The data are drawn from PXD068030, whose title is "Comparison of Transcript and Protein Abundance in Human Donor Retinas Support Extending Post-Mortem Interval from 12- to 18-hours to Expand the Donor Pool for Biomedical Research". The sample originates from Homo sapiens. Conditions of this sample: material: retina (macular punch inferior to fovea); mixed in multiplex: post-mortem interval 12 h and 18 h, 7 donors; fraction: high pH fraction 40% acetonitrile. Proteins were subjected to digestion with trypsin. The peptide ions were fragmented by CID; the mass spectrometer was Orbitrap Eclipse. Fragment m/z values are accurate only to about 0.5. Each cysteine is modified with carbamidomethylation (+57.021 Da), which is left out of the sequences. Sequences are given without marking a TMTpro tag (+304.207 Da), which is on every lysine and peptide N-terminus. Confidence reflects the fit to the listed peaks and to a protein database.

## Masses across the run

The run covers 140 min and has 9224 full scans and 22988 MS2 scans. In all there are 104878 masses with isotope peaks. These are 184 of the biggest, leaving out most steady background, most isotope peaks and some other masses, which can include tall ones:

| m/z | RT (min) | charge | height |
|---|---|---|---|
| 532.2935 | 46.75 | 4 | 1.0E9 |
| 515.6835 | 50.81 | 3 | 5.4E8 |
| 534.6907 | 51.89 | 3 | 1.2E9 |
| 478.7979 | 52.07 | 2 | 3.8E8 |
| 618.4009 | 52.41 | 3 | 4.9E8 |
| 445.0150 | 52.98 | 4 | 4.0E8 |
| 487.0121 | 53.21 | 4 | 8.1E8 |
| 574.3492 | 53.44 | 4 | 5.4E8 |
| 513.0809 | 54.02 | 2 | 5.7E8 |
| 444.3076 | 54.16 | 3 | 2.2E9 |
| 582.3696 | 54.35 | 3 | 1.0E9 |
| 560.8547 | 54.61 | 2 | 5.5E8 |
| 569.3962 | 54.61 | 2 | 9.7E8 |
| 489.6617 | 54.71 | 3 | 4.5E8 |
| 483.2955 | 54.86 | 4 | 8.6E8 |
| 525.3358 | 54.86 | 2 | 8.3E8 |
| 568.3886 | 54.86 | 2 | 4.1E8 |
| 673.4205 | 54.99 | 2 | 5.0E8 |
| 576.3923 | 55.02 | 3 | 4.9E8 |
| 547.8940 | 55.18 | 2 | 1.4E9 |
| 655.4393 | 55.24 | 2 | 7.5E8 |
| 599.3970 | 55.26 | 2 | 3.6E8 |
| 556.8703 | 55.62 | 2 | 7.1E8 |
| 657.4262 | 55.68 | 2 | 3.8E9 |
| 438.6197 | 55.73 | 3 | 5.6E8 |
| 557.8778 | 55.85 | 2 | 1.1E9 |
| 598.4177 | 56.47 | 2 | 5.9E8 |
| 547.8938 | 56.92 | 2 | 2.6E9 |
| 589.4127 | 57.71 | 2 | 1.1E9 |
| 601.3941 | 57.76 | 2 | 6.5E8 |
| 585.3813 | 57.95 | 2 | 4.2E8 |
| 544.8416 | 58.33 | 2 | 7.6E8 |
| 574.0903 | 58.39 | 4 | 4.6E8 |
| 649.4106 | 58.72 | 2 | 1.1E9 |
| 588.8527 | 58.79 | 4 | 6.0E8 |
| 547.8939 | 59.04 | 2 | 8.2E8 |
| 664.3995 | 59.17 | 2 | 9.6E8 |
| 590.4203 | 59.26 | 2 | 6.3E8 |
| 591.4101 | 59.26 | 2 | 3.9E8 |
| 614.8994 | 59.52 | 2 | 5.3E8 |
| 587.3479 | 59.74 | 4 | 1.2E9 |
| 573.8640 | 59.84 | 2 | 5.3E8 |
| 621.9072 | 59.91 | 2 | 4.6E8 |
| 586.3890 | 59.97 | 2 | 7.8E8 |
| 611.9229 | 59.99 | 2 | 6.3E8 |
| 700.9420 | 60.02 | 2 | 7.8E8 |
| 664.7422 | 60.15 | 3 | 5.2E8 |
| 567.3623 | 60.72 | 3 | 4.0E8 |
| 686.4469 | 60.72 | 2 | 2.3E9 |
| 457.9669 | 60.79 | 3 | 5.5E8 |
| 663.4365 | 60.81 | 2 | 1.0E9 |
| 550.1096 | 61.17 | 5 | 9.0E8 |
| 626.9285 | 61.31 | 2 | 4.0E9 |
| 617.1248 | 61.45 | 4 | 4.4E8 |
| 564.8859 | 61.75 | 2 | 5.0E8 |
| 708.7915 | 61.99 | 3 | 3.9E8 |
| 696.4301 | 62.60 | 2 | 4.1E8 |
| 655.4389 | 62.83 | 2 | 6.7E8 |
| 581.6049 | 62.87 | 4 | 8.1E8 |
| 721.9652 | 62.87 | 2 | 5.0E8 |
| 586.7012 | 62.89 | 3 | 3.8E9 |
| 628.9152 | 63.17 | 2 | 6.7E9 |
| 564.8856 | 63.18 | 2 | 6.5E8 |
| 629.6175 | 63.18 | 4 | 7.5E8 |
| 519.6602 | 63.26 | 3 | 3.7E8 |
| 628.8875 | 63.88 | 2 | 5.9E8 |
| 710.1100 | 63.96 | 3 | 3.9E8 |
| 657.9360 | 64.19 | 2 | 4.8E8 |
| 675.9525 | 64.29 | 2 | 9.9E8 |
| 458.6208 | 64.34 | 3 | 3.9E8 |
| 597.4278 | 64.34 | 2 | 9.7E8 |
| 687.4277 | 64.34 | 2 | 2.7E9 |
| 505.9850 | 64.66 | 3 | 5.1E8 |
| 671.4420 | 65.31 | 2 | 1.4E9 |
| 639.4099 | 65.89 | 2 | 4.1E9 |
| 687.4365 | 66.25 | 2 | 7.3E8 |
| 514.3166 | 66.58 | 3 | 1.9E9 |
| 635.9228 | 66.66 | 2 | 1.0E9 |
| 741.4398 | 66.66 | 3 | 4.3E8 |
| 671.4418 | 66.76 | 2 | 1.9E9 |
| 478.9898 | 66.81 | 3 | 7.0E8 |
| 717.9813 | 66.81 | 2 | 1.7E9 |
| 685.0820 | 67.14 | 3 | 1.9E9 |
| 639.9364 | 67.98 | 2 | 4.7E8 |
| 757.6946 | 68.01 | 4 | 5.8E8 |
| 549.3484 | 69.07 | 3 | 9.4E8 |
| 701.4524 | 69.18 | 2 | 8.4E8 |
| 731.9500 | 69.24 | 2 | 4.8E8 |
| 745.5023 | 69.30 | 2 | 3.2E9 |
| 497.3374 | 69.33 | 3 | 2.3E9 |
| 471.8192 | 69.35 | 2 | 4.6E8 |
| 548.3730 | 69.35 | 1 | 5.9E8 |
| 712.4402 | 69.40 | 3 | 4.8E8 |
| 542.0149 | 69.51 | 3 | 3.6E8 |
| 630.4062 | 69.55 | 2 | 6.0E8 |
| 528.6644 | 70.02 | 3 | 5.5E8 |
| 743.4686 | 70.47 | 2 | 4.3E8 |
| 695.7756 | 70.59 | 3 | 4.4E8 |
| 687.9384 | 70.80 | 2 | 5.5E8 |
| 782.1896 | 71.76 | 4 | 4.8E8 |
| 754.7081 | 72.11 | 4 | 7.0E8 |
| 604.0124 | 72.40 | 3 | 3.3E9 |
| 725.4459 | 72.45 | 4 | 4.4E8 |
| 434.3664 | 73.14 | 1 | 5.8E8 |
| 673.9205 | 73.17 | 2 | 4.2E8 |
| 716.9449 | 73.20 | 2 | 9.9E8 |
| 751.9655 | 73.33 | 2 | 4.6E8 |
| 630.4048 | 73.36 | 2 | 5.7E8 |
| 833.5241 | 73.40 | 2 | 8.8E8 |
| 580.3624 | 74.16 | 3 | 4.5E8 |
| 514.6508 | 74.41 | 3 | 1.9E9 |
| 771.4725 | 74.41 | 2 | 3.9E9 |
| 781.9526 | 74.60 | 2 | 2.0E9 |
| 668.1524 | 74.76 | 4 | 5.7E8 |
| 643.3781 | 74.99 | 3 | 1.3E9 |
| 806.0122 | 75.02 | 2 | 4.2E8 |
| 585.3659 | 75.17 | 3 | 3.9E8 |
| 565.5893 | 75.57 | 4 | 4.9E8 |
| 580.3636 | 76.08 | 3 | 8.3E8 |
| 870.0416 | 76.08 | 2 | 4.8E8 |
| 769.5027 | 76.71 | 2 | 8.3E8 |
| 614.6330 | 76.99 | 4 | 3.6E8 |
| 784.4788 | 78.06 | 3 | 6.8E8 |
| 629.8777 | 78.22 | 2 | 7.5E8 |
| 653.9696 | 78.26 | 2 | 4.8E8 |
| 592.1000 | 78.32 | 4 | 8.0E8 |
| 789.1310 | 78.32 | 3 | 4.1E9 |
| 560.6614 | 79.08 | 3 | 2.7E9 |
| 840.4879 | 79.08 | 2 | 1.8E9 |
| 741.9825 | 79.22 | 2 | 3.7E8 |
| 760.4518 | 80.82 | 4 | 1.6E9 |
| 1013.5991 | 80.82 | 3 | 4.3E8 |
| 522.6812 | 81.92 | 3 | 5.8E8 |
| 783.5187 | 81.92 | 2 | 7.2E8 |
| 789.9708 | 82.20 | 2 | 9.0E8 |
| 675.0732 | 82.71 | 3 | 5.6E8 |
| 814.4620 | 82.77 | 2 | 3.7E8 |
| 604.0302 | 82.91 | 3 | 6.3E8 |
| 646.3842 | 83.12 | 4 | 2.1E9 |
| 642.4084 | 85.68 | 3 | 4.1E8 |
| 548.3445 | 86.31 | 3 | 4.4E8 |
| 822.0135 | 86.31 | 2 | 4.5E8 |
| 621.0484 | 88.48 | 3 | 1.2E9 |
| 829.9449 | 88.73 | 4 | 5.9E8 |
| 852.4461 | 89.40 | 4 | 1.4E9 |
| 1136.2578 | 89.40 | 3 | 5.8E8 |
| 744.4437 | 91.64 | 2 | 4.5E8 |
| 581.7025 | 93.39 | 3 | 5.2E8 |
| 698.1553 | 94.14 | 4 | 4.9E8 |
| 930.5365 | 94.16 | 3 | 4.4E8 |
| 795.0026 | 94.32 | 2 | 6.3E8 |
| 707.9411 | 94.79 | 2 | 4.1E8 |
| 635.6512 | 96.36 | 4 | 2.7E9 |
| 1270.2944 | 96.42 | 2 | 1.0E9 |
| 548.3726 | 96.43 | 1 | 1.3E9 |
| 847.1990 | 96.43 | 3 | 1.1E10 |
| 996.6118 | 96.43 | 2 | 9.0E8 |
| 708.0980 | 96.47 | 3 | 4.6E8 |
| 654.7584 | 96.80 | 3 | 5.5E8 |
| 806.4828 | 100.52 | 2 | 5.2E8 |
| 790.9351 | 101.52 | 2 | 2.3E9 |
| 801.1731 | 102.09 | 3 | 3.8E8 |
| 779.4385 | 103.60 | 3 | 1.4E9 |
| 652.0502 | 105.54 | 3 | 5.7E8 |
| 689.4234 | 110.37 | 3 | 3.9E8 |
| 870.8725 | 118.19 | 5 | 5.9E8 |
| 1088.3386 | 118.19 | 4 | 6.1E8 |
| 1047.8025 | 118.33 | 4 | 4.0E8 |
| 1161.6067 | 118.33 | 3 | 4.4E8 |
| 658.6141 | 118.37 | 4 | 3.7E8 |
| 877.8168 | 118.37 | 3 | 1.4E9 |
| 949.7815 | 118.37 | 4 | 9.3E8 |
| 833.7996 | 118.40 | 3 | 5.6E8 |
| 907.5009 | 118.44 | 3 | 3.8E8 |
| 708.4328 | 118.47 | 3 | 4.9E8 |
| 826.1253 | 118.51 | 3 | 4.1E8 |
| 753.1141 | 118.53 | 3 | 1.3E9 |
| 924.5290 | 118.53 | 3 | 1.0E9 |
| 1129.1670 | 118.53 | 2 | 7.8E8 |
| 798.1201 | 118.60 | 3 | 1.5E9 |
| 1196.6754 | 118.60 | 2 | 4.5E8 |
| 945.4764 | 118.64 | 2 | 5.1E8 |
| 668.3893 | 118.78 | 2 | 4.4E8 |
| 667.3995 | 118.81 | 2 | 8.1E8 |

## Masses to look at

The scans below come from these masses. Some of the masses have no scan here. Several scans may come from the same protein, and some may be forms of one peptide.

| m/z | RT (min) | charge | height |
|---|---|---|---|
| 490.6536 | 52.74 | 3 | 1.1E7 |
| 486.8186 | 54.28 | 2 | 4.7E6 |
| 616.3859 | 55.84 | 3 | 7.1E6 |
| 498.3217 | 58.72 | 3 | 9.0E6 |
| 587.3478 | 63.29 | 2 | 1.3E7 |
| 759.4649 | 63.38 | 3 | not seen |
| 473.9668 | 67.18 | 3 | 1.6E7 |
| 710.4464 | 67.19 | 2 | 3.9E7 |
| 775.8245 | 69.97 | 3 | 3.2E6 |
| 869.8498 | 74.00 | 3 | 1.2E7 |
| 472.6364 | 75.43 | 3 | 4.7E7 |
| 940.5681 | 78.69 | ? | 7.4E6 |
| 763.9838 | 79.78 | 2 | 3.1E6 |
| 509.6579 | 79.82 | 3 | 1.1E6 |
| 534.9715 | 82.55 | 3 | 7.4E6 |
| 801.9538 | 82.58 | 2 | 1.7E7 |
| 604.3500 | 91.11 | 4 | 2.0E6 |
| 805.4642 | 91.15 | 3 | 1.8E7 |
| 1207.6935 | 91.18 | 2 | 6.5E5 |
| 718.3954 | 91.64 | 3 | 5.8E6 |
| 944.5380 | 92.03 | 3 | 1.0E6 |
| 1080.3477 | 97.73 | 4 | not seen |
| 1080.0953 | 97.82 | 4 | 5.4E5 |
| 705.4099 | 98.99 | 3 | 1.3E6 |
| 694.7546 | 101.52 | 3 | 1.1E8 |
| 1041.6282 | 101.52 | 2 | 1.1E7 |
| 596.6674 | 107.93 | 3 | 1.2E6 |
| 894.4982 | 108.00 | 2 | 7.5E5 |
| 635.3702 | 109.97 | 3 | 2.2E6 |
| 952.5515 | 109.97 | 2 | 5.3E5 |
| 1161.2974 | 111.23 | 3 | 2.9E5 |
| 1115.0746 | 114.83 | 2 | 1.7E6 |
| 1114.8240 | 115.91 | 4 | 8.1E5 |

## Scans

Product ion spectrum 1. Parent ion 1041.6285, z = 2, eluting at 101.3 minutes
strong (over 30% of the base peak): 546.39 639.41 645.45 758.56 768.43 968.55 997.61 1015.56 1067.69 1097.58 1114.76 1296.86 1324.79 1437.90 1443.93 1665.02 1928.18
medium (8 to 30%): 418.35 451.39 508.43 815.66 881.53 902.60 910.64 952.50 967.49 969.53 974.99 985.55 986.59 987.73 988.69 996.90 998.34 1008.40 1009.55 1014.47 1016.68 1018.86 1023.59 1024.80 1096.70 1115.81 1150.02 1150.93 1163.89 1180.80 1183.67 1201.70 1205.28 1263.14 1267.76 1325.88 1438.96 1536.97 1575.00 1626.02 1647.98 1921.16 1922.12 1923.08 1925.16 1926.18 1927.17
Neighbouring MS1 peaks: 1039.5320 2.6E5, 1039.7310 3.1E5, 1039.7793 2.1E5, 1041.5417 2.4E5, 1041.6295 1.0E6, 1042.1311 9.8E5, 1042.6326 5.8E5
Fragment annotation:
  451.39 y(1)
  508.43 y(2)
  639.41 y(3)
  768.43 y(4)
  881.53 y(5)
  968.55 y(6)
  1067.69 y(7)
  1180.80 y(8)
  1267.76 y(9)
  1324.79 y(10)
  1437.90 y(11)
  1536.97 y(12)
  1665.02 y(13)
  418.35 b(1)
  546.39 b(2)
  645.45 b(3)
  758.56 b(4)
  815.66 b(5)
  902.60 b(6)
  1015.56 b(7)
  1114.76 b(8)
  1201.70 b(9)
  1443.93 b(11)
  1575.00 b(12)
  1647.98 y(13)-NH3
  997.61 b(7)-H2O
  1096.70 b(8)-H2O
  1296.86 b(10)-H2O
  987.73 a(7)
  969.53 y(6) isotope
  1016.68 b(7) isotope
  1115.81 b(8) isotope
  1325.88 y(10) isotope
  1438.96 y(11) isotope
Matches:
  IQVLGSLVSLEMGK | confident
Source protein: Alpha-aminoadipic semialdehyde dehydrogenase (ALDH7A1, P49419)

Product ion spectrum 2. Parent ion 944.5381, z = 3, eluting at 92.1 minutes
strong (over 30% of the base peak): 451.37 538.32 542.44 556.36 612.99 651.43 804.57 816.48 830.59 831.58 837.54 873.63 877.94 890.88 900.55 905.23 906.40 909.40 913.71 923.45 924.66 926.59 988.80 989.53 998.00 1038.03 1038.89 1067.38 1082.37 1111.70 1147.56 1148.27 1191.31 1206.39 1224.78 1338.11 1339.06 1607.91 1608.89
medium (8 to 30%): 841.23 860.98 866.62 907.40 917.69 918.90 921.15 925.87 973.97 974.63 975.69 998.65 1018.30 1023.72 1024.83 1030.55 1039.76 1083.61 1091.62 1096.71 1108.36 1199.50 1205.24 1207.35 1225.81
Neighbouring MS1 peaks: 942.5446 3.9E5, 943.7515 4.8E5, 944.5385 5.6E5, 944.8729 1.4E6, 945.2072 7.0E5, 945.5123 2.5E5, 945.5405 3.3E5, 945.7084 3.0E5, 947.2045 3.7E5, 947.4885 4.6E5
Fragment annotation:
  451.37 y(1)
  538.32 y(2)
  651.43 y(3)
  837.54 y(4)
  924.66 y(5)
  1023.72 y(6)
  1607.91 y(11)
  804.57 y(11)²⁺
  860.98 y(12)²⁺
  816.48 b(4)
  917.69 b(5)
  974.63 b(6)
  1111.70 b(7)
  556.36 b(7)²⁺
  1224.78 b(8)
  612.99 b(8)²⁺
  841.23 b(12)²⁺
  905.23 b(13)²⁺
  998.00 b(15)²⁺
  1147.56 b(17)²⁺
  1191.31 b(18)²⁺
  1225.81 b(8) isotope
  1608.89 y(11) isotope
Matches:
  WLLVTGHIPTEEQVSWLSK | confident
Source protein: Citrate synthase, mitochondrial (CS, O75390)

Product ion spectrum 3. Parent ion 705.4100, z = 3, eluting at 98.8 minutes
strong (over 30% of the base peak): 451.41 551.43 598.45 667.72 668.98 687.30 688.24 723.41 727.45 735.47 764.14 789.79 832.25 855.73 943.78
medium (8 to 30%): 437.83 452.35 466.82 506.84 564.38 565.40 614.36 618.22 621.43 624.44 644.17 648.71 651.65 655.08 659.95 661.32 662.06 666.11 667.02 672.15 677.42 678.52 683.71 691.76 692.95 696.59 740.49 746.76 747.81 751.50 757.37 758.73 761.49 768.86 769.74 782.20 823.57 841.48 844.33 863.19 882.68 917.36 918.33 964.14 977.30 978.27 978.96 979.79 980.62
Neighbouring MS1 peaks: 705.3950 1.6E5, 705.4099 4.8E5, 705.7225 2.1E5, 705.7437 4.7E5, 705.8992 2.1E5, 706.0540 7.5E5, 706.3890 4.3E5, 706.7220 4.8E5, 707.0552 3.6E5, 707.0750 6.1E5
Fragment annotation:
  451.41 y(1)
  598.45 y(2)
  735.47 y(3)
  882.68 y(4)
  677.42 y(9)²⁺
  761.49 b(4)
  551.43 b(8)-H2O²⁺
  452.35 y(1) isotope
Matches:
  VDELISSAIFHFK | probable
Source protein: Interferon-induced protein with tetratricopeptide repeats 5 (IFIT5, Q13325)

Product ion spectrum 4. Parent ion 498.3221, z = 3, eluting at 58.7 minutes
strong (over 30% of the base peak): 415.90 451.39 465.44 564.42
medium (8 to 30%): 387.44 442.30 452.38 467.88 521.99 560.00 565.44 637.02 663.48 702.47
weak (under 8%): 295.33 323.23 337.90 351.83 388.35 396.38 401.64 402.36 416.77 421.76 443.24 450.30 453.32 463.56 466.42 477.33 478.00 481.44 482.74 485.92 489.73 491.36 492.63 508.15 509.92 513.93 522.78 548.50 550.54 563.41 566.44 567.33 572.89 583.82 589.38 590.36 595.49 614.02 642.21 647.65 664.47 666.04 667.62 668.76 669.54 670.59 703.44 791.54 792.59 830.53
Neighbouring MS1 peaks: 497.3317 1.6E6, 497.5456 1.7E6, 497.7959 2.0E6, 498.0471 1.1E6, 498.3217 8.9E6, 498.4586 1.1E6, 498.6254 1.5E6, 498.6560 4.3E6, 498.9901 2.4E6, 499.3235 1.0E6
Fragment annotation:
  451.39 y(1)
  564.42 y(2)
  663.48 y(3)
  791.54 y(4)
  442.30 b(1)
  589.38 b(2)
  702.47 b(3)
  830.53 b(4)
  415.90 b(4)²⁺
  465.44 b(5)²⁺
  521.99 b(6)²⁺
  452.38 y(1) isotope
  565.44 y(2) isotope
  664.47 y(3) isotope
  703.44 b(3) isotope
  792.59 y(4) isotope
Matches:
  HFLQVLK | confident
Source protein: Microtubule-associated protein 1S (MAP1S, Q66K74)

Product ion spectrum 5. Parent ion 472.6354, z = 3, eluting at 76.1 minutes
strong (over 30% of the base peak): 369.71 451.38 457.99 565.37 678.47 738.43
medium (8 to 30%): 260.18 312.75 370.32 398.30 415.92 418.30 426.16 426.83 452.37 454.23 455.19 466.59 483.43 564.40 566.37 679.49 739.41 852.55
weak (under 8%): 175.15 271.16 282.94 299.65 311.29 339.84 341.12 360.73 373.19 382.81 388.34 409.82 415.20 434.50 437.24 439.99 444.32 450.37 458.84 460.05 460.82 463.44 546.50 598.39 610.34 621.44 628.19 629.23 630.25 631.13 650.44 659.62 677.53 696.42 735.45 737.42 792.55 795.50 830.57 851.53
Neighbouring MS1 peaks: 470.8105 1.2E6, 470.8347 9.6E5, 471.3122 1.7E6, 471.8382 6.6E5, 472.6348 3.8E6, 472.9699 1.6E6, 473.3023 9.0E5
Fragment annotation:
  451.38 y(1)
  621.44 y(3)
  360.73 y(4)²⁺
  851.53 y(5)
  426.16 y(5)²⁺
  418.30 b(1)
  565.37 b(2)
  696.42 b(3)
  795.50 b(4)
  398.30 b(4)²⁺
  483.43 b(6)²⁺
  678.47 b(3)-H2O
  466.59 precursor-H2O³⁺
  452.37 y(1) isotope
  566.37 b(2) isotope
  679.49 b(3)-H2O isotope
Matches:
  LFMVAVK | likely
Source protein: Regulator of telomere elongation helicase 1 (RTEL1, Q9NZ71), if the peptide is right

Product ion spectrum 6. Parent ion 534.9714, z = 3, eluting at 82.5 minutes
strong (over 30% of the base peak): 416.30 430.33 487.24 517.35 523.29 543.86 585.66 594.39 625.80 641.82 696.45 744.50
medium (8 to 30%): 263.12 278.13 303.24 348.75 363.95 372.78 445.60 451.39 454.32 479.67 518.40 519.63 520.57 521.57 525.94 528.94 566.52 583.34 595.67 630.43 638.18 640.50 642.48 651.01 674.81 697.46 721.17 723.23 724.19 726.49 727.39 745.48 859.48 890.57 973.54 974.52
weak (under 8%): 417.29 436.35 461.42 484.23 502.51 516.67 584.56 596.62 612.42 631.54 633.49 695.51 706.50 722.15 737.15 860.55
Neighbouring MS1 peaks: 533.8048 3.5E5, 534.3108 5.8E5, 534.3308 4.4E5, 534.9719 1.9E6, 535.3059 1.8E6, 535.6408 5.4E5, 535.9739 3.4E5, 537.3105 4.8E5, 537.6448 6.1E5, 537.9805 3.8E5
Fragment annotation:
  303.24 y(2)
  416.30 y(3)
  517.35 y(4)
  630.43 y(5)
  744.50 y(6)
  372.78 y(6)²⁺
  454.32 y(7)²⁺
  436.35 b(1)
  583.34 b(2)
  696.45 b(3)
  859.48 b(4)
  973.54 b(5)
  487.24 b(5)²⁺
  543.86 b(6)²⁺
  594.39 b(7)²⁺
  651.01 b(8)²⁺
  612.42 y(5)-H2O
  726.49 y(6)-H2O
  641.82 b(8)-H2O²⁺
  417.29 y(3) isotope
  518.40 y(4) isotope
  631.54 y(5) isotope
  697.46 b(3) isotope
  745.48 y(6) isotope
  860.55 b(4) isotope
  974.52 b(5) isotope
Matches:
  MFLYNLTLQR | confident
Source protein: Splicing factor 3B subunit 3 (SF3B3, Q15393)

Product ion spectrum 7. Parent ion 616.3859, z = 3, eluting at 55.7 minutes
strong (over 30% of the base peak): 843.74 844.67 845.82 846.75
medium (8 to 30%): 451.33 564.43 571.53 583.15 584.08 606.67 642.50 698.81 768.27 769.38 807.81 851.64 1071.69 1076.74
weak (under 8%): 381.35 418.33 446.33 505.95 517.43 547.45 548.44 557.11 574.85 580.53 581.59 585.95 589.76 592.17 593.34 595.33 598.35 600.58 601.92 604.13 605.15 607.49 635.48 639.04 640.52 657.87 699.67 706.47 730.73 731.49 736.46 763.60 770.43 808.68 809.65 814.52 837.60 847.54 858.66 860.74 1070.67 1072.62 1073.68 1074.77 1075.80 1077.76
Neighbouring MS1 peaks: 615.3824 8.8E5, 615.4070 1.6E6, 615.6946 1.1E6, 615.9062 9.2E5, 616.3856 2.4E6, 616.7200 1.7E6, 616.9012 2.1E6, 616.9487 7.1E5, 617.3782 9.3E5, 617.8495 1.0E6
Fragment annotation:
  451.33 y(1)
  564.43 y(2)
  635.48 y(3)
  706.47 y(4)
  837.60 y(5)
  571.53 b(4)²⁺
  606.67 b(5)²⁺
  642.50 b(6)²⁺
  698.81 b(7)²⁺
Matches:
  KLCMAALK | probable
Source protein: Vitamin D-binding protein (GC, P02774)

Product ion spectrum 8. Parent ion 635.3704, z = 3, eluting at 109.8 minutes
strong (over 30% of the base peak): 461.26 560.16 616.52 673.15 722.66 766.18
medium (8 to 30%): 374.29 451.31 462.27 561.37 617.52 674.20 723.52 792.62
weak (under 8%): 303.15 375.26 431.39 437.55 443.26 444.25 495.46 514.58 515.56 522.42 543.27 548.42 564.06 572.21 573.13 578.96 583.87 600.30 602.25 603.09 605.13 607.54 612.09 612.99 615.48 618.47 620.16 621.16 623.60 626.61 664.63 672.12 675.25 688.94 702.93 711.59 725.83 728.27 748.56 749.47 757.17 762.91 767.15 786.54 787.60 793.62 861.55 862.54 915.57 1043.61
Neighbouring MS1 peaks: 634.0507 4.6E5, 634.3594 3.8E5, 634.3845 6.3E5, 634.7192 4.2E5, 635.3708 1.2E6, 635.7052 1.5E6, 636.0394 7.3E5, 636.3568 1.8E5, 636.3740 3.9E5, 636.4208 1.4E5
Fragment annotation:
  303.15 y(2)
  374.29 y(3)
  461.26 y(4)
  786.54 y(7)
  915.57 y(8)
  522.42 y(9)²⁺
  578.96 y(10)²⁺
  748.56 b(4)
  861.55 b(5)
  616.52 b(8)²⁺
  673.15 b(9)²⁺
  722.66 b(10)²⁺
  766.18 b(11)²⁺
  444.25 y(4)-NH3
  792.62 b(12)-H2O²⁺
  560.16 y(5) or b(7)²⁺
  375.26 y(3) isotope
  462.27 y(4) isotope
  749.47 b(4) isotope
  787.60 y(7) isotope
  862.54 b(5) isotope
Matches:
  LQAMLQELLVSAQR | confident
Source protein: Spectrin beta chain, non-erythrocytic 5 (SPTBN5, Q9NRC6)

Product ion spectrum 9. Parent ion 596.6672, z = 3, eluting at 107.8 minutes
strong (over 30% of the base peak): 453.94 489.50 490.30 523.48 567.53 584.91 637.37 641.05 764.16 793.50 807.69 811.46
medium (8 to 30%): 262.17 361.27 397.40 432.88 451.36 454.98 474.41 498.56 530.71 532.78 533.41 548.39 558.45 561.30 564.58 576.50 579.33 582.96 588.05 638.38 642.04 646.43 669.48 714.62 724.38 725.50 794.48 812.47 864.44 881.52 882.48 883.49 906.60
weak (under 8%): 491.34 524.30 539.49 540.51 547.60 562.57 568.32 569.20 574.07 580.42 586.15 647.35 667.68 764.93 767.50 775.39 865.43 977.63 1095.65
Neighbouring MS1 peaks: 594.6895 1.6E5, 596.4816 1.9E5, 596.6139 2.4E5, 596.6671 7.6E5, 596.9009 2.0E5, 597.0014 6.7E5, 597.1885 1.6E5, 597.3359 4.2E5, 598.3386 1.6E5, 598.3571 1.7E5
Fragment annotation:
  262.17 y(2)
  361.27 y(3)
  490.30 y(4)
  637.37 y(5)
  724.38 y(6)
  811.46 y(7)
  882.48 y(8)
  498.56 y(9)²⁺
  646.43 b(3)
  793.50 b(4)
  906.60 b(5)
  453.94 b(5)²⁺
  977.63 b(6)
  532.78 b(7)²⁺
  576.50 b(8)²⁺
  714.62 b(10)²⁺
  764.16 b(11)²⁺
  807.69 b(12)²⁺
  864.44 y(8)-H2O
  432.88 y(8)-H2O²⁺
  567.53 b(8)-H2O²⁺
  641.05 b(9)-H2O²⁺
  397.40 y(7)-H2O²⁺ or b(4)²⁺
  489.50 b(6)²⁺ or a(2)
  491.34 y(4) isotope
  638.38 y(5) isotope
  647.35 b(3) isotope
  725.50 y(6) isotope
  794.48 b(4) isotope
  812.47 y(7) isotope
  883.49 y(8) isotope
Matches:
  VLEFLASSFEVSR | confident
Source protein: Periodic tryptophan protein 2 homolog (PWP2, Q15269)

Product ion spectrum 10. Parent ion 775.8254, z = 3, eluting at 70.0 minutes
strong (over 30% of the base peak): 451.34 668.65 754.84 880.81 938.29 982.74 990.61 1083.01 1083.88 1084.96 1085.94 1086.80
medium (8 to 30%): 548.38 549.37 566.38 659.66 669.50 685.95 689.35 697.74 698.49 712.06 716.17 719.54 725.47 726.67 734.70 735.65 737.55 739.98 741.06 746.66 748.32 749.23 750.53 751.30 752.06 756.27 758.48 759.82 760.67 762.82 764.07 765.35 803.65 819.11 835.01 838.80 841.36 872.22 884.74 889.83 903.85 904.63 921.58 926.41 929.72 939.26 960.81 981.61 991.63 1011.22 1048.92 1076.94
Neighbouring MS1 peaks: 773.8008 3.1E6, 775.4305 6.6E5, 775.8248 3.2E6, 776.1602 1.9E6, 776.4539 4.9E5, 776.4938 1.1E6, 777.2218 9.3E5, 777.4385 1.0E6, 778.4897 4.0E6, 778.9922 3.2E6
Fragment annotation:
  451.34 y(1)
  566.38 y(2)
  990.61 y(6)
  712.06 y(7)²⁺
  819.11 y(9)²⁺
  960.81 y(12)²⁺
  689.35 b(4)
  668.65 b(7)²⁺
  880.81 b(11)²⁺
  938.29 b(12)²⁺
  548.38 a(3) or y(2)-H2O
  991.63 y(6) isotope
Matches:
  TIGILTKPDLVDK | probable
Source protein: Interferon-induced GTP-binding protein Mx1 (MX1, P20591)

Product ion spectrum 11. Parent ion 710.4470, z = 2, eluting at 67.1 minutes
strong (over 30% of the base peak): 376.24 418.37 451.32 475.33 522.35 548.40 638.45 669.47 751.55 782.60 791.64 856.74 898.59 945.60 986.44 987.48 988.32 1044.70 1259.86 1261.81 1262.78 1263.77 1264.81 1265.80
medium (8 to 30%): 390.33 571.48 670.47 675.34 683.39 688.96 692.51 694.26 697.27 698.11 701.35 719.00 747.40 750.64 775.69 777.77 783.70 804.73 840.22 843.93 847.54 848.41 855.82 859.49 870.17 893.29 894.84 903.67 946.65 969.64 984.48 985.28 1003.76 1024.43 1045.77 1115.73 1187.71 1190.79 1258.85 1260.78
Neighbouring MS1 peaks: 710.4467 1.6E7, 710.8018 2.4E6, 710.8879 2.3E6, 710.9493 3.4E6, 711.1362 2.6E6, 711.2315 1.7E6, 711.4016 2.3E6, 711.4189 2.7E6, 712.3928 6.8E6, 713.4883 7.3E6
Fragment annotation:
  451.32 y(1)
  522.35 y(2)
  669.47 y(3)
  782.60 y(4)
  945.60 y(5)
  1044.70 y(6)
  376.24 b(1)
  475.33 b(2)
  638.45 b(3)
  751.55 b(4)
  898.59 b(5)
  969.64 b(6)
  701.35 precursor-H2O²⁺
  670.47 y(3) isotope
  783.70 y(4) isotope
  946.65 y(5) isotope
  1045.77 y(6) isotope
Matches:
  AVYIFAK | confident
Source protein: Glutathione S-transferase theta-2B (GSTT2B, P0CG30) (or a close relative)

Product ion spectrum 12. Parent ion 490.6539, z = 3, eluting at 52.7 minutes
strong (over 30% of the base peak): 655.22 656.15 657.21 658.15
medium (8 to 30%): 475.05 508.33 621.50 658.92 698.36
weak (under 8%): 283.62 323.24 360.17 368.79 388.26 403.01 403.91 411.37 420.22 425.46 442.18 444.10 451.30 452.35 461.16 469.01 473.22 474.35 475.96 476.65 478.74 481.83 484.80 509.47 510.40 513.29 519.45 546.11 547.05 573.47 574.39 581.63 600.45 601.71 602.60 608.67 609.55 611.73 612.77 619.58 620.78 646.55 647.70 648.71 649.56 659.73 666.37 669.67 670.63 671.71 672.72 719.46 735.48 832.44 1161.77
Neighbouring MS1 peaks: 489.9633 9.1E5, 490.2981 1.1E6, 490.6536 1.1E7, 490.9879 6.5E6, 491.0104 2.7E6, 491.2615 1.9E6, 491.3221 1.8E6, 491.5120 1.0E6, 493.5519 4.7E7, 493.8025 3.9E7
Fragment annotation:
  451.30 y(1)
  508.33 y(2)
  621.50 y(3)
  368.79 b(3)²⁺
  425.46 b(4)²⁺
  481.83 b(5)²⁺
  510.40 b(6)²⁺
  719.46 b(3)-NH3
  832.44 b(4)-NH3
  452.35 y(1) isotope
  509.47 y(2) isotope
Matches:
  RFQILGK | probable
Source protein: DnaJ homolog subfamily C member 9 (DNAJC9, Q8WXX5)

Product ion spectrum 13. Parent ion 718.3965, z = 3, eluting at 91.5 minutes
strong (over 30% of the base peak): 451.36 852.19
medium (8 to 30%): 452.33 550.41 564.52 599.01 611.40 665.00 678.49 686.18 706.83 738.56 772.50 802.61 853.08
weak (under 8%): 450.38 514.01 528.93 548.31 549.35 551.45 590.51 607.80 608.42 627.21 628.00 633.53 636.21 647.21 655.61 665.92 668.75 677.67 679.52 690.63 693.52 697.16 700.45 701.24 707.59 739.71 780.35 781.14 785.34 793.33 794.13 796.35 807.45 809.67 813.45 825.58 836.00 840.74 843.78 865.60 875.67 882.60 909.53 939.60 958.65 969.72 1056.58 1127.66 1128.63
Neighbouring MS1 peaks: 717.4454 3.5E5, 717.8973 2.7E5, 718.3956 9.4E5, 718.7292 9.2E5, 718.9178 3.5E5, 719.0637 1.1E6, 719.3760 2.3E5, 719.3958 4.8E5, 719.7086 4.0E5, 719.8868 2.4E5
Fragment annotation:
  451.36 y(1)
  550.41 y(2)
  678.49 y(3)
  825.58 y(4)
  882.60 y(5)
  939.60 y(6)
  796.35 b(4)
  909.53 b(5)
  1056.58 b(6)
  1127.66 b(7)
  564.52 b(7)²⁺
  665.00 b(10)²⁺
  738.56 b(11)²⁺
  802.61 b(12)²⁺
  852.19 b(13)²⁺
  599.01 b(8)-H2O²⁺
  452.33 y(1) isotope
  551.45 y(2) isotope
  1128.63 b(7) isotope
Matches:
  SWAM(ox)LFASGGFQVK | confident
Source protein: Lambda-crystallin homolog (CRYL1, Q9Y2S2)

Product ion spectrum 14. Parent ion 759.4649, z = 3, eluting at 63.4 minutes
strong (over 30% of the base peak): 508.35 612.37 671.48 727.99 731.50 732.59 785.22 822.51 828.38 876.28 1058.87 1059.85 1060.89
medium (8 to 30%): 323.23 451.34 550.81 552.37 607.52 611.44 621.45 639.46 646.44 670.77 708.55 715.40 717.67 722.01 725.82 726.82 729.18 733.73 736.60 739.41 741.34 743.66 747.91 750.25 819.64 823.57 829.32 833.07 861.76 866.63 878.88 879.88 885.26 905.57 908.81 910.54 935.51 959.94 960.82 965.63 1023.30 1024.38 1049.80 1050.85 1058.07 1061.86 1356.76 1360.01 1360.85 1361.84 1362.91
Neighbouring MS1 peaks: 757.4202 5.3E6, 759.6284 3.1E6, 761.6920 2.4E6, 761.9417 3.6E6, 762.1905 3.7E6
Fragment annotation:
  451.34 y(1)
  508.35 y(2)
  621.45 y(3)
  708.55 y(4)
  822.51 y(5)
  726.82 y(10)²⁺
  550.81 b(4)²⁺
  607.52 b(5)²⁺
  671.48 b(6)²⁺
  727.99 b(7)²⁺
  785.22 b(8)²⁺
  828.38 b(9)²⁺
  885.26 b(10)²⁺
  819.64 b(9)-H2O²⁺
  876.28 b(10)-H2O²⁺
  935.51 y(6) or b(3)-H2O
  823.57 y(5) isotope
Matches:
  SKEFLQINSLGK | confident
Source protein: Glutathione S-transferase theta-2B (GSTT2B, P0CG30) (or a close relative)

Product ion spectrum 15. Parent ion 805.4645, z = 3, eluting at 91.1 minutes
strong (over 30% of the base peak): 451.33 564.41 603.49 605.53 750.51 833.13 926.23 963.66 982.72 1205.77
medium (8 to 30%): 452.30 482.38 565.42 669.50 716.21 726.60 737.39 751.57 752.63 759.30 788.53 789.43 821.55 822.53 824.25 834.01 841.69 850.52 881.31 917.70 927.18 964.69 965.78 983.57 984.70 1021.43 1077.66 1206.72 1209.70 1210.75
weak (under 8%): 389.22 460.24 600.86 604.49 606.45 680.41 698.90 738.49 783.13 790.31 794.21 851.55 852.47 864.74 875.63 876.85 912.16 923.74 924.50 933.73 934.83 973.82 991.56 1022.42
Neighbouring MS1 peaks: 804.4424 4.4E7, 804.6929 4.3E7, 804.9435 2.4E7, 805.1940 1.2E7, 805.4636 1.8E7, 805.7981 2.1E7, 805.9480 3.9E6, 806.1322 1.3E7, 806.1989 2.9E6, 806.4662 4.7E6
Fragment annotation:
  451.33 y(1)
  564.41 y(2)
  750.51 y(3)
  821.55 y(4)
  1209.70 y(7)
  605.53 y(7)²⁺
  669.50 y(8)²⁺
  726.60 y(9)²⁺
  783.13 y(10)²⁺
  737.39 b(4)
  850.52 b(5)
  963.66 b(6)
  1077.66 b(7)
  1205.77 b(8)
  603.49 b(8)²⁺
  716.21 b(10)²⁺
  833.13 b(12)²⁺
  926.23 b(13)²⁺
  982.72 b(14)²⁺
  788.53 b(11)-H2O²⁺
  452.30 y(1) isotope
  565.42 y(2) isotope
  738.49 b(4) isotope
  751.57 y(3) isotope
  851.55 b(5) isotope
  964.69 b(6) isotope
  1206.72 b(8) isotope
  1210.75 y(7) isotope
Matches:
  MSTLLINQPQYAWLK | confident
Source protein: Alpha-aminoadipic semialdehyde dehydrogenase (ALDH7A1, P49419)

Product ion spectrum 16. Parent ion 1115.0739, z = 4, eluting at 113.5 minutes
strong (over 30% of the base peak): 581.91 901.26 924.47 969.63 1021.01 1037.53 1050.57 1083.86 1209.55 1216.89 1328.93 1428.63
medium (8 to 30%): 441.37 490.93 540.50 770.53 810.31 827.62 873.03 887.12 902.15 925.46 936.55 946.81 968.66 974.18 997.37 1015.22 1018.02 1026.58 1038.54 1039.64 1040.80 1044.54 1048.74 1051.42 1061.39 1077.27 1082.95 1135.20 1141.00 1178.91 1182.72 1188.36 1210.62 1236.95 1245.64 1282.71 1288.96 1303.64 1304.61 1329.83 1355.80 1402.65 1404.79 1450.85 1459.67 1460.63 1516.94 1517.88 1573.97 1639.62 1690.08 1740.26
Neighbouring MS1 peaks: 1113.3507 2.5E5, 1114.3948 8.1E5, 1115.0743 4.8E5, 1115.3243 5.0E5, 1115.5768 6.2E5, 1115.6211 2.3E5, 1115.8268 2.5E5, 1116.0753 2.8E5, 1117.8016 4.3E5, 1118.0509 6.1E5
Fragment annotation:
  810.31 y(7)
  924.47 y(8)
  1037.53 y(9)
  1209.55 y(11)
  1450.85 y(14)
  1328.93 y(25)²⁺
  1402.65 y(26)²⁺
  1459.67 y(27)²⁺
  1516.94 y(28)²⁺
  441.37 b(6)²⁺
  490.93 b(7)²⁺
  540.50 b(8)²⁺
  770.53 b(12)²⁺
  827.62 b(13)²⁺
  901.26 b(14)²⁺
  1460.63 b(24)²⁺
  974.18 b(24)³⁺
  1050.57 b(27)³⁺
  1245.64 b(33)³⁺
  925.46 y(8) isotope
  1038.54 y(9) isotope
  1210.62 y(11) isotope
Matches:
  AALPSHVVTMLDNFPTNLHPMSQLSAAVTALNSESNFAR as its M+1 isotope | possible
  AALPSHVVTMLDNFPTN(deam)LHPMSQLSAAVTALNSESNFAR | unlikely
  AALPSHVVTMLDN(deam)FPTNLHPMSQLSAAVTALNSESNFAR | unlikely
Source protein: Citrate synthase, mitochondrial (CS, O75390)

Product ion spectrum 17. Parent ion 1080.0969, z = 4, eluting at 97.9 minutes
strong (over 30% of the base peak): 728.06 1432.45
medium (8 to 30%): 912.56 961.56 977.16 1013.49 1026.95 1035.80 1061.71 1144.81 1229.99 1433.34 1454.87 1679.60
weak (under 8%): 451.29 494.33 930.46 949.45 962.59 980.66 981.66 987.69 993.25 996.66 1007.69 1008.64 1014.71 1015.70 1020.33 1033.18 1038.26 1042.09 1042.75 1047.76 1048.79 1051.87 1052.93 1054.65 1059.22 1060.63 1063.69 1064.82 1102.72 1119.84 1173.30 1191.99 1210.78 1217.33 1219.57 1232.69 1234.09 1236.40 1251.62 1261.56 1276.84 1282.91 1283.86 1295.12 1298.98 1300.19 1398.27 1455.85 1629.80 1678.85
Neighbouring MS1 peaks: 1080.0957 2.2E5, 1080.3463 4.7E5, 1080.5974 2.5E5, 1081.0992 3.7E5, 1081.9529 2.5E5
Fragment annotation:
  451.29 y(1)
  961.56 y(7)
  1060.63 y(8)
  1454.87 y(12)
  728.06 y(12)²⁺
  930.46 y(15)²⁺
  1008.64 b(6)
  1144.81 b(14)²⁺
  1173.30 b(15)²⁺
  1229.99 b(16)²⁺
  1432.45 b(19)²⁺
  1678.85 b(24)²⁺
  962.59 y(7) isotope
  1455.85 y(12) isotope
Matches:
  TIQFVDWCPTGFKVGINYQPPTVVPGGDLAK | probable
Source protein: Tubulin alpha-1A chain (TUBA1A, Q71U36) (or a close relative)

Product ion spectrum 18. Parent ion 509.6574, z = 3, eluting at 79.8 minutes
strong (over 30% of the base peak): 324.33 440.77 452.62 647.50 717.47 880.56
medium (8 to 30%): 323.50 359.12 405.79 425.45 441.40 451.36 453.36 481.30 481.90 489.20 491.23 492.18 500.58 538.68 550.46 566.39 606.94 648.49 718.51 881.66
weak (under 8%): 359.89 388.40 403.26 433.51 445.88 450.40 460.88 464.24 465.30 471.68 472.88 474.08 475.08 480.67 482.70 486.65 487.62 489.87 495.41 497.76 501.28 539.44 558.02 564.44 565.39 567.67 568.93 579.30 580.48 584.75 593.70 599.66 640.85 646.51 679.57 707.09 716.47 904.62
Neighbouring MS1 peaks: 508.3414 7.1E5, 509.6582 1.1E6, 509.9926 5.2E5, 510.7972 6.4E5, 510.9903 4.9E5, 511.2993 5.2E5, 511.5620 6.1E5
Fragment annotation:
  451.36 y(1)
  550.46 y(2)
  647.50 y(3)
  324.33 y(3)²⁺
  405.79 y(4)²⁺
  717.47 b(3)
  880.56 b(4)
  440.77 b(4)²⁺
  489.20 b(5)²⁺
  648.49 y(3) isotope
  718.51 b(3) isotope
  881.66 b(4) isotope
Matches:
  LWIYPVK | probable
Source protein: Mitochondrial amidoxime reducing component 2 (MTARC2, Q969Z3) (or a close relative)

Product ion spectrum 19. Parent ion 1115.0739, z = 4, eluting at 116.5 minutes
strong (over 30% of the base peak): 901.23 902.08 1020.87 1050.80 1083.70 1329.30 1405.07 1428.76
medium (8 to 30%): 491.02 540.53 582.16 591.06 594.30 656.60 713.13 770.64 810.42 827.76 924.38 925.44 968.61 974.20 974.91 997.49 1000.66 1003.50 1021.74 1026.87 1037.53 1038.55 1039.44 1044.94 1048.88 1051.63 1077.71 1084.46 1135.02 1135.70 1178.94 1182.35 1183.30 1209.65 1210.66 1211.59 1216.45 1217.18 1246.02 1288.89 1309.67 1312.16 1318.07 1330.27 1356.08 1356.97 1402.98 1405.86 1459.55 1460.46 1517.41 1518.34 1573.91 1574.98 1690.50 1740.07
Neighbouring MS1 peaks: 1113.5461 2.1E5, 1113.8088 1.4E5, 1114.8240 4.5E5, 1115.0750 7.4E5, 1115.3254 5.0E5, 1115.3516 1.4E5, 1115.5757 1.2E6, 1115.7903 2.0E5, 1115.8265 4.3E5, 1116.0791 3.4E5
Fragment annotation:
  594.30 y(5)
  810.42 y(7)
  924.38 y(8)
  1037.53 y(9)
  1209.65 y(11)
  1459.55 y(27)²⁺
  491.02 b(7)²⁺
  540.53 b(8)²⁺
  591.06 b(9)²⁺
  656.60 b(10)²⁺
  713.13 b(11)²⁺
  770.64 b(12)²⁺
  827.76 b(13)²⁺
  901.23 b(14)²⁺
  1182.35 b(19)²⁺
  1460.46 b(24)²⁺
  974.20 b(24)³⁺
  1026.87 b(26)³⁺
  1083.70 b(28)³⁺
  1216.45 b(32)³⁺
  1210.66 y(11) isotope
Matches:
  AALPSHVVTMLDNFPTNLHPMSQLSAAVTALNSESNFAR as its M+1 isotope | possible
  AALPSHVVTMLDNFPTNLHPMSQLSAAVTALN(deam)SESNFAR | unlikely
  AALPSHVVTMLDNFPTN(deam)LHPMSQLSAAVTALNSESNFAR | unlikely
Source protein: Citrate synthase, mitochondrial (CS, O75390), if the peptide is right

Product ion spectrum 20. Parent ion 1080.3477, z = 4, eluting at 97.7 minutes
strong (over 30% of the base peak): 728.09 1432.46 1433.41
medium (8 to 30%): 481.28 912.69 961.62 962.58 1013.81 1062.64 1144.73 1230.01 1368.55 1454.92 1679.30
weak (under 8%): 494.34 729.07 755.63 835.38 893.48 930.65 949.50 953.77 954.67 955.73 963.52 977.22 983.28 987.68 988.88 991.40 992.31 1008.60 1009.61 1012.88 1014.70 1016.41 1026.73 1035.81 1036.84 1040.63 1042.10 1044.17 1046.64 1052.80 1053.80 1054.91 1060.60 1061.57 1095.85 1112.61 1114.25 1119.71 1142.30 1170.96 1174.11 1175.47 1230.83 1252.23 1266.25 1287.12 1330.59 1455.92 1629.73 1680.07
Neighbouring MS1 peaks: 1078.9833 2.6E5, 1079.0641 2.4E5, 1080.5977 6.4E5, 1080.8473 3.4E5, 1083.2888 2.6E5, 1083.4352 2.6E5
Fragment annotation:
  961.62 y(7)
  481.28 y(7)²⁺
  1060.60 y(8)
  1454.92 y(12)
  728.09 y(12)²⁺
  930.65 y(15)²⁺
  893.48 b(5)
  1008.60 b(6)
  1144.73 b(14)²⁺
  1230.01 b(16)²⁺
  1368.55 b(18)²⁺
  1432.46 b(19)²⁺
  1679.30 b(24)²⁺
  962.58 y(7) isotope
  1009.61 b(6) isotope
  1061.57 y(8) isotope
  1455.92 y(12) isotope
Matches:
  TIQFVDWCPTGFKVGINYQPPTVVPGGDLAK as its M+1 isotope | likely
  TIQFVDWCPTGFKVGIN(deam)YQPPTVVPGGDLAK | unlikely
Source protein: Tubulin alpha-1A chain (TUBA1A, Q71U36) (or a close relative)

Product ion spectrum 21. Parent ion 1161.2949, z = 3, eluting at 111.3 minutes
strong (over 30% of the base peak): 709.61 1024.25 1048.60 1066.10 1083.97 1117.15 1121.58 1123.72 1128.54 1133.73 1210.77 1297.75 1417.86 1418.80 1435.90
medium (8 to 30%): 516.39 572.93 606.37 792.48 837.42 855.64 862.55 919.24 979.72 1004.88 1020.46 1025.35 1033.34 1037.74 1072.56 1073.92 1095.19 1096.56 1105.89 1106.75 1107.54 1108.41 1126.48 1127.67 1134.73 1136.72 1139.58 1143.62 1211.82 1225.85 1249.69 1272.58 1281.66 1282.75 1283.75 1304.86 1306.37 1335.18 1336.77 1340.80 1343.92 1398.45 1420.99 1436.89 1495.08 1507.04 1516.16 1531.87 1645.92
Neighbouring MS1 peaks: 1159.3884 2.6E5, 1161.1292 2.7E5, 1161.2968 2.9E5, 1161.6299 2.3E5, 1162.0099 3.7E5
Fragment annotation:
  855.64 y(5)
  1210.77 y(9)
  1297.75 y(10)
  1531.87 y(12)
  919.24 y(15)²⁺
  1024.25 y(17)²⁺
  1073.92 y(18)²⁺
  1117.15 y(19)²⁺
  606.37 b(3)
  792.48 b(5)
  1249.69 b(10)
  1336.77 b(11)
  1435.90 b(12)
  1645.92 b(14)
  1136.72 b(20)²⁺
  1417.86 b(12)-H2O
  1127.67 b(20)-H2O²⁺
  1211.82 y(9) isotope
  1418.80 b(12)-H2O isotope
  1436.89 b(12) isotope
Matches:
  VDSSVLGSLSSVPLTGFSFSPGNSSLFGK | probable
Source protein: Nuclear pore complex protein Nup50 (NUP50, Q9UKX7)

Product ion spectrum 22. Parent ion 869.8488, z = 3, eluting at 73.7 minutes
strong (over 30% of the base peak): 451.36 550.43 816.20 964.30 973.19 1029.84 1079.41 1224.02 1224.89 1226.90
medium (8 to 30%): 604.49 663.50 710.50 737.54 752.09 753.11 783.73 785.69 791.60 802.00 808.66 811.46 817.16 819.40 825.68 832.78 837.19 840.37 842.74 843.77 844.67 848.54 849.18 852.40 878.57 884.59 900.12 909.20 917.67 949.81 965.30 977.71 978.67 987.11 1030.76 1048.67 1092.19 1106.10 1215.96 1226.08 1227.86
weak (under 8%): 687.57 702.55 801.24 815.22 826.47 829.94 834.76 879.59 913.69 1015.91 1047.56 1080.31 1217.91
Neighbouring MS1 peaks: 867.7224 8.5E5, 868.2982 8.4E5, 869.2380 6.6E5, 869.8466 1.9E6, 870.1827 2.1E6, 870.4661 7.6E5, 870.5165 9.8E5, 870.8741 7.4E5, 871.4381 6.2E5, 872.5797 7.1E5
Fragment annotation:
  451.36 y(1)
  550.43 y(2)
  663.50 y(3)
  791.60 y(4)
  878.57 y(5)
  977.71 y(6)
  737.54 b(1)
  884.59 b(2)
  1226.90 b(6)
  687.57 b(7)²⁺
  752.09 b(8)²⁺
  816.20 b(9)²⁺
  909.20 b(11)²⁺
  973.19 b(12)²⁺
  1029.84 b(13)²⁺
  1079.41 b(14)²⁺
  900.12 b(11)-H2O²⁺
  964.30 b(12)-H2O²⁺
  879.59 y(5) isotope
  978.67 y(6) isotope
  1227.86 b(6) isotope
Matches:
  KFPSGTFEQVSQLVK | confident
Source protein: Vitamin D-binding protein (GC, P02774)

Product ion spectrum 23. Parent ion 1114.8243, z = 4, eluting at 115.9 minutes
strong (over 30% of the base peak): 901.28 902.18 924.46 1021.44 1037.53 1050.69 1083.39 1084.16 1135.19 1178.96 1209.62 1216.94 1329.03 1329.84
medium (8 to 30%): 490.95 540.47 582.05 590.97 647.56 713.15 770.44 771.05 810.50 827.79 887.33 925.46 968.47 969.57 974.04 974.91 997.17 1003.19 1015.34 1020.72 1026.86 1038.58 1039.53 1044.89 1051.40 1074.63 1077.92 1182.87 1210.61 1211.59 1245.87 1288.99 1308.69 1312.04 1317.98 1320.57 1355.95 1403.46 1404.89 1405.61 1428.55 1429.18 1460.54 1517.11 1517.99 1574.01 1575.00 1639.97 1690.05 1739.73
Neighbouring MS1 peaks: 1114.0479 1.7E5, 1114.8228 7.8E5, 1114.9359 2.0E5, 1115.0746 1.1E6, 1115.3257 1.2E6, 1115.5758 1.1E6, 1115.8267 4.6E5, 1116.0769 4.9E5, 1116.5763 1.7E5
Fragment annotation:
  810.50 y(7)
  924.46 y(8)
  1037.53 y(9)
  1209.62 y(11)
  1308.69 y(12)
  1329.03 y(25)²⁺
  1517.11 y(28)²⁺
  490.95 b(7)²⁺
  540.47 b(8)²⁺
  590.97 b(9)²⁺
  713.15 b(11)²⁺
  770.44 b(12)²⁺
  827.79 b(13)²⁺
  901.28 b(14)²⁺
  1460.54 b(24)²⁺
  974.04 b(24)³⁺
  1003.19 b(25)³⁺
  1026.86 b(26)³⁺
  1050.69 b(27)³⁺
  1083.39 b(28)³⁺
  925.46 y(8) isotope
  1038.58 y(9) isotope
  1210.61 y(11) isotope
Matches:
  AALPSHVVTMLDNFPTNLHPMSQLSAAVTALNSESNFAR | probable
Source protein: Citrate synthase, mitochondrial (CS, O75390)

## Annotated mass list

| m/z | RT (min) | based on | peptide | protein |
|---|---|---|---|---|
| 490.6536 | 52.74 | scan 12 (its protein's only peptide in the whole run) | RFQILGK | DNAJC9 (rests on one peptide) |
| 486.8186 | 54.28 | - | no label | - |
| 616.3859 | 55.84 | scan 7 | KLCMAALK | GC |
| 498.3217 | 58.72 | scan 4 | HFLQVLK | MAP1S |
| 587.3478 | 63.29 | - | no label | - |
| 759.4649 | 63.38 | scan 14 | SKEFLQINSLGK | GSTT2B (or a close relative) |
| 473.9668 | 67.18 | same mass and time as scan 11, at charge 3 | AVYIFAK | GSTT2B (or a close relative) |
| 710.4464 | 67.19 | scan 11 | AVYIFAK | GSTT2B (or a close relative) |
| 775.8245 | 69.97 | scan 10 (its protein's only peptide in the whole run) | TIGILTKPDLVDK | MX1 (rests on one peptide) |
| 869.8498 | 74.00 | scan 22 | KFPSGTFEQVSQLVK | GC |
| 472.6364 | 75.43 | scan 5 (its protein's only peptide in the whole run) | LFMVAVK (uncertain) | RTEL1, if the peptide is right (rests on one peptide) |
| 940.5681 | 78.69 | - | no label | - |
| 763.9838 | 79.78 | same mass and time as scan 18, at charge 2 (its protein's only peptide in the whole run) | LWIYPVK | MTARC2 (or a close relative) (rests on one peptide) |
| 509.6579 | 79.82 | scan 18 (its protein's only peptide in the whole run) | LWIYPVK | MTARC2 (or a close relative) (rests on one peptide) |
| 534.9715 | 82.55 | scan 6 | MFLYNLTLQR | SF3B3 |
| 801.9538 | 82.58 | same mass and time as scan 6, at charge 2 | MFLYNLTLQR | SF3B3 |
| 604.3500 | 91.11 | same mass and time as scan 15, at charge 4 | MSTLLINQPQYAWLK | ALDH7A1 |
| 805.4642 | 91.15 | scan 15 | MSTLLINQPQYAWLK | ALDH7A1 |
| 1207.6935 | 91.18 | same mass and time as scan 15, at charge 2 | MSTLLINQPQYAWLK | ALDH7A1 |
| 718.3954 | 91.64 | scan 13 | SWAM(ox)LFASGGFQVK | CRYL1 |
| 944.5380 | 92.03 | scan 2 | WLLVTGHIPTEEQVSWLSK | CS |
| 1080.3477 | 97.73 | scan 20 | TIQFVDWCPTGFKVGINYQPPTVVPGGDLAK as its M+1 isotope (uncertain) | TUBA1A (or a close relative) |
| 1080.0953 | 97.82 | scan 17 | TIQFVDWCPTGFKVGINYQPPTVVPGGDLAK | TUBA1A (or a close relative) |
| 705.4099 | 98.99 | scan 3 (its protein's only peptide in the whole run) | VDELISSAIFHFK | IFIT5 (rests on one peptide) |
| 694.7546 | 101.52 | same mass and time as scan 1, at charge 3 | IQVLGSLVSLEMGK | ALDH7A1 |
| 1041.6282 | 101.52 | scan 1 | IQVLGSLVSLEMGK | ALDH7A1 |
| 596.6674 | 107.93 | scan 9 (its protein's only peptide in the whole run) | VLEFLASSFEVSR | PWP2 (rests on one peptide) |
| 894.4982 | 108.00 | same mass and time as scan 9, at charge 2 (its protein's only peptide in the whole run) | VLEFLASSFEVSR | PWP2 (rests on one peptide) |
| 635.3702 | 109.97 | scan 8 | LQAMLQELLVSAQR | SPTBN5 |
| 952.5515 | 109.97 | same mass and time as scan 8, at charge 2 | LQAMLQELLVSAQR | SPTBN5 |
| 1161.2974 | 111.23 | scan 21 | VDSSVLGSLSSVPLTGFSFSPGNSSLFGK | NUP50 |
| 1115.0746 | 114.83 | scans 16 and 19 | AALPSHVVTMLDNFPTNLHPMSQLSAAVTALNSESNFAR as its M+1 isotope (modification uncertain) | CS |
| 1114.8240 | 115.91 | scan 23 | AALPSHVVTMLDNFPTNLHPMSQLSAAVTALNSESNFAR | CS |

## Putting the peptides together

- Scans 1 and 15: 2 peptides of Alpha-aminoadipic semialdehyde dehydrogenase (ALDH7A1, P49419). These scans cover residues 29-43 and 125-138 of its 539 residues.
- Scans 2, 16 and 23: 2 peptides of Citrate synthase, mitochondrial (CS, O75390). These scans cover residues 121-139 and 145-183 of its 466 residues. Scan 19 may belong here too.
- Scans 7 and 22: 2 peptides of Vitamin D-binding protein (GC, P02774). These scans cover residues 51-65 and 120-127 of its 474 residues.
- Scans 11 and 14: 2 peptides of Glutathione S-transferase theta-2B (GSTT2B, P0CG30). These scans cover residues 16-22 and 42-53 of its 244 residues. Each could also come from a close relative.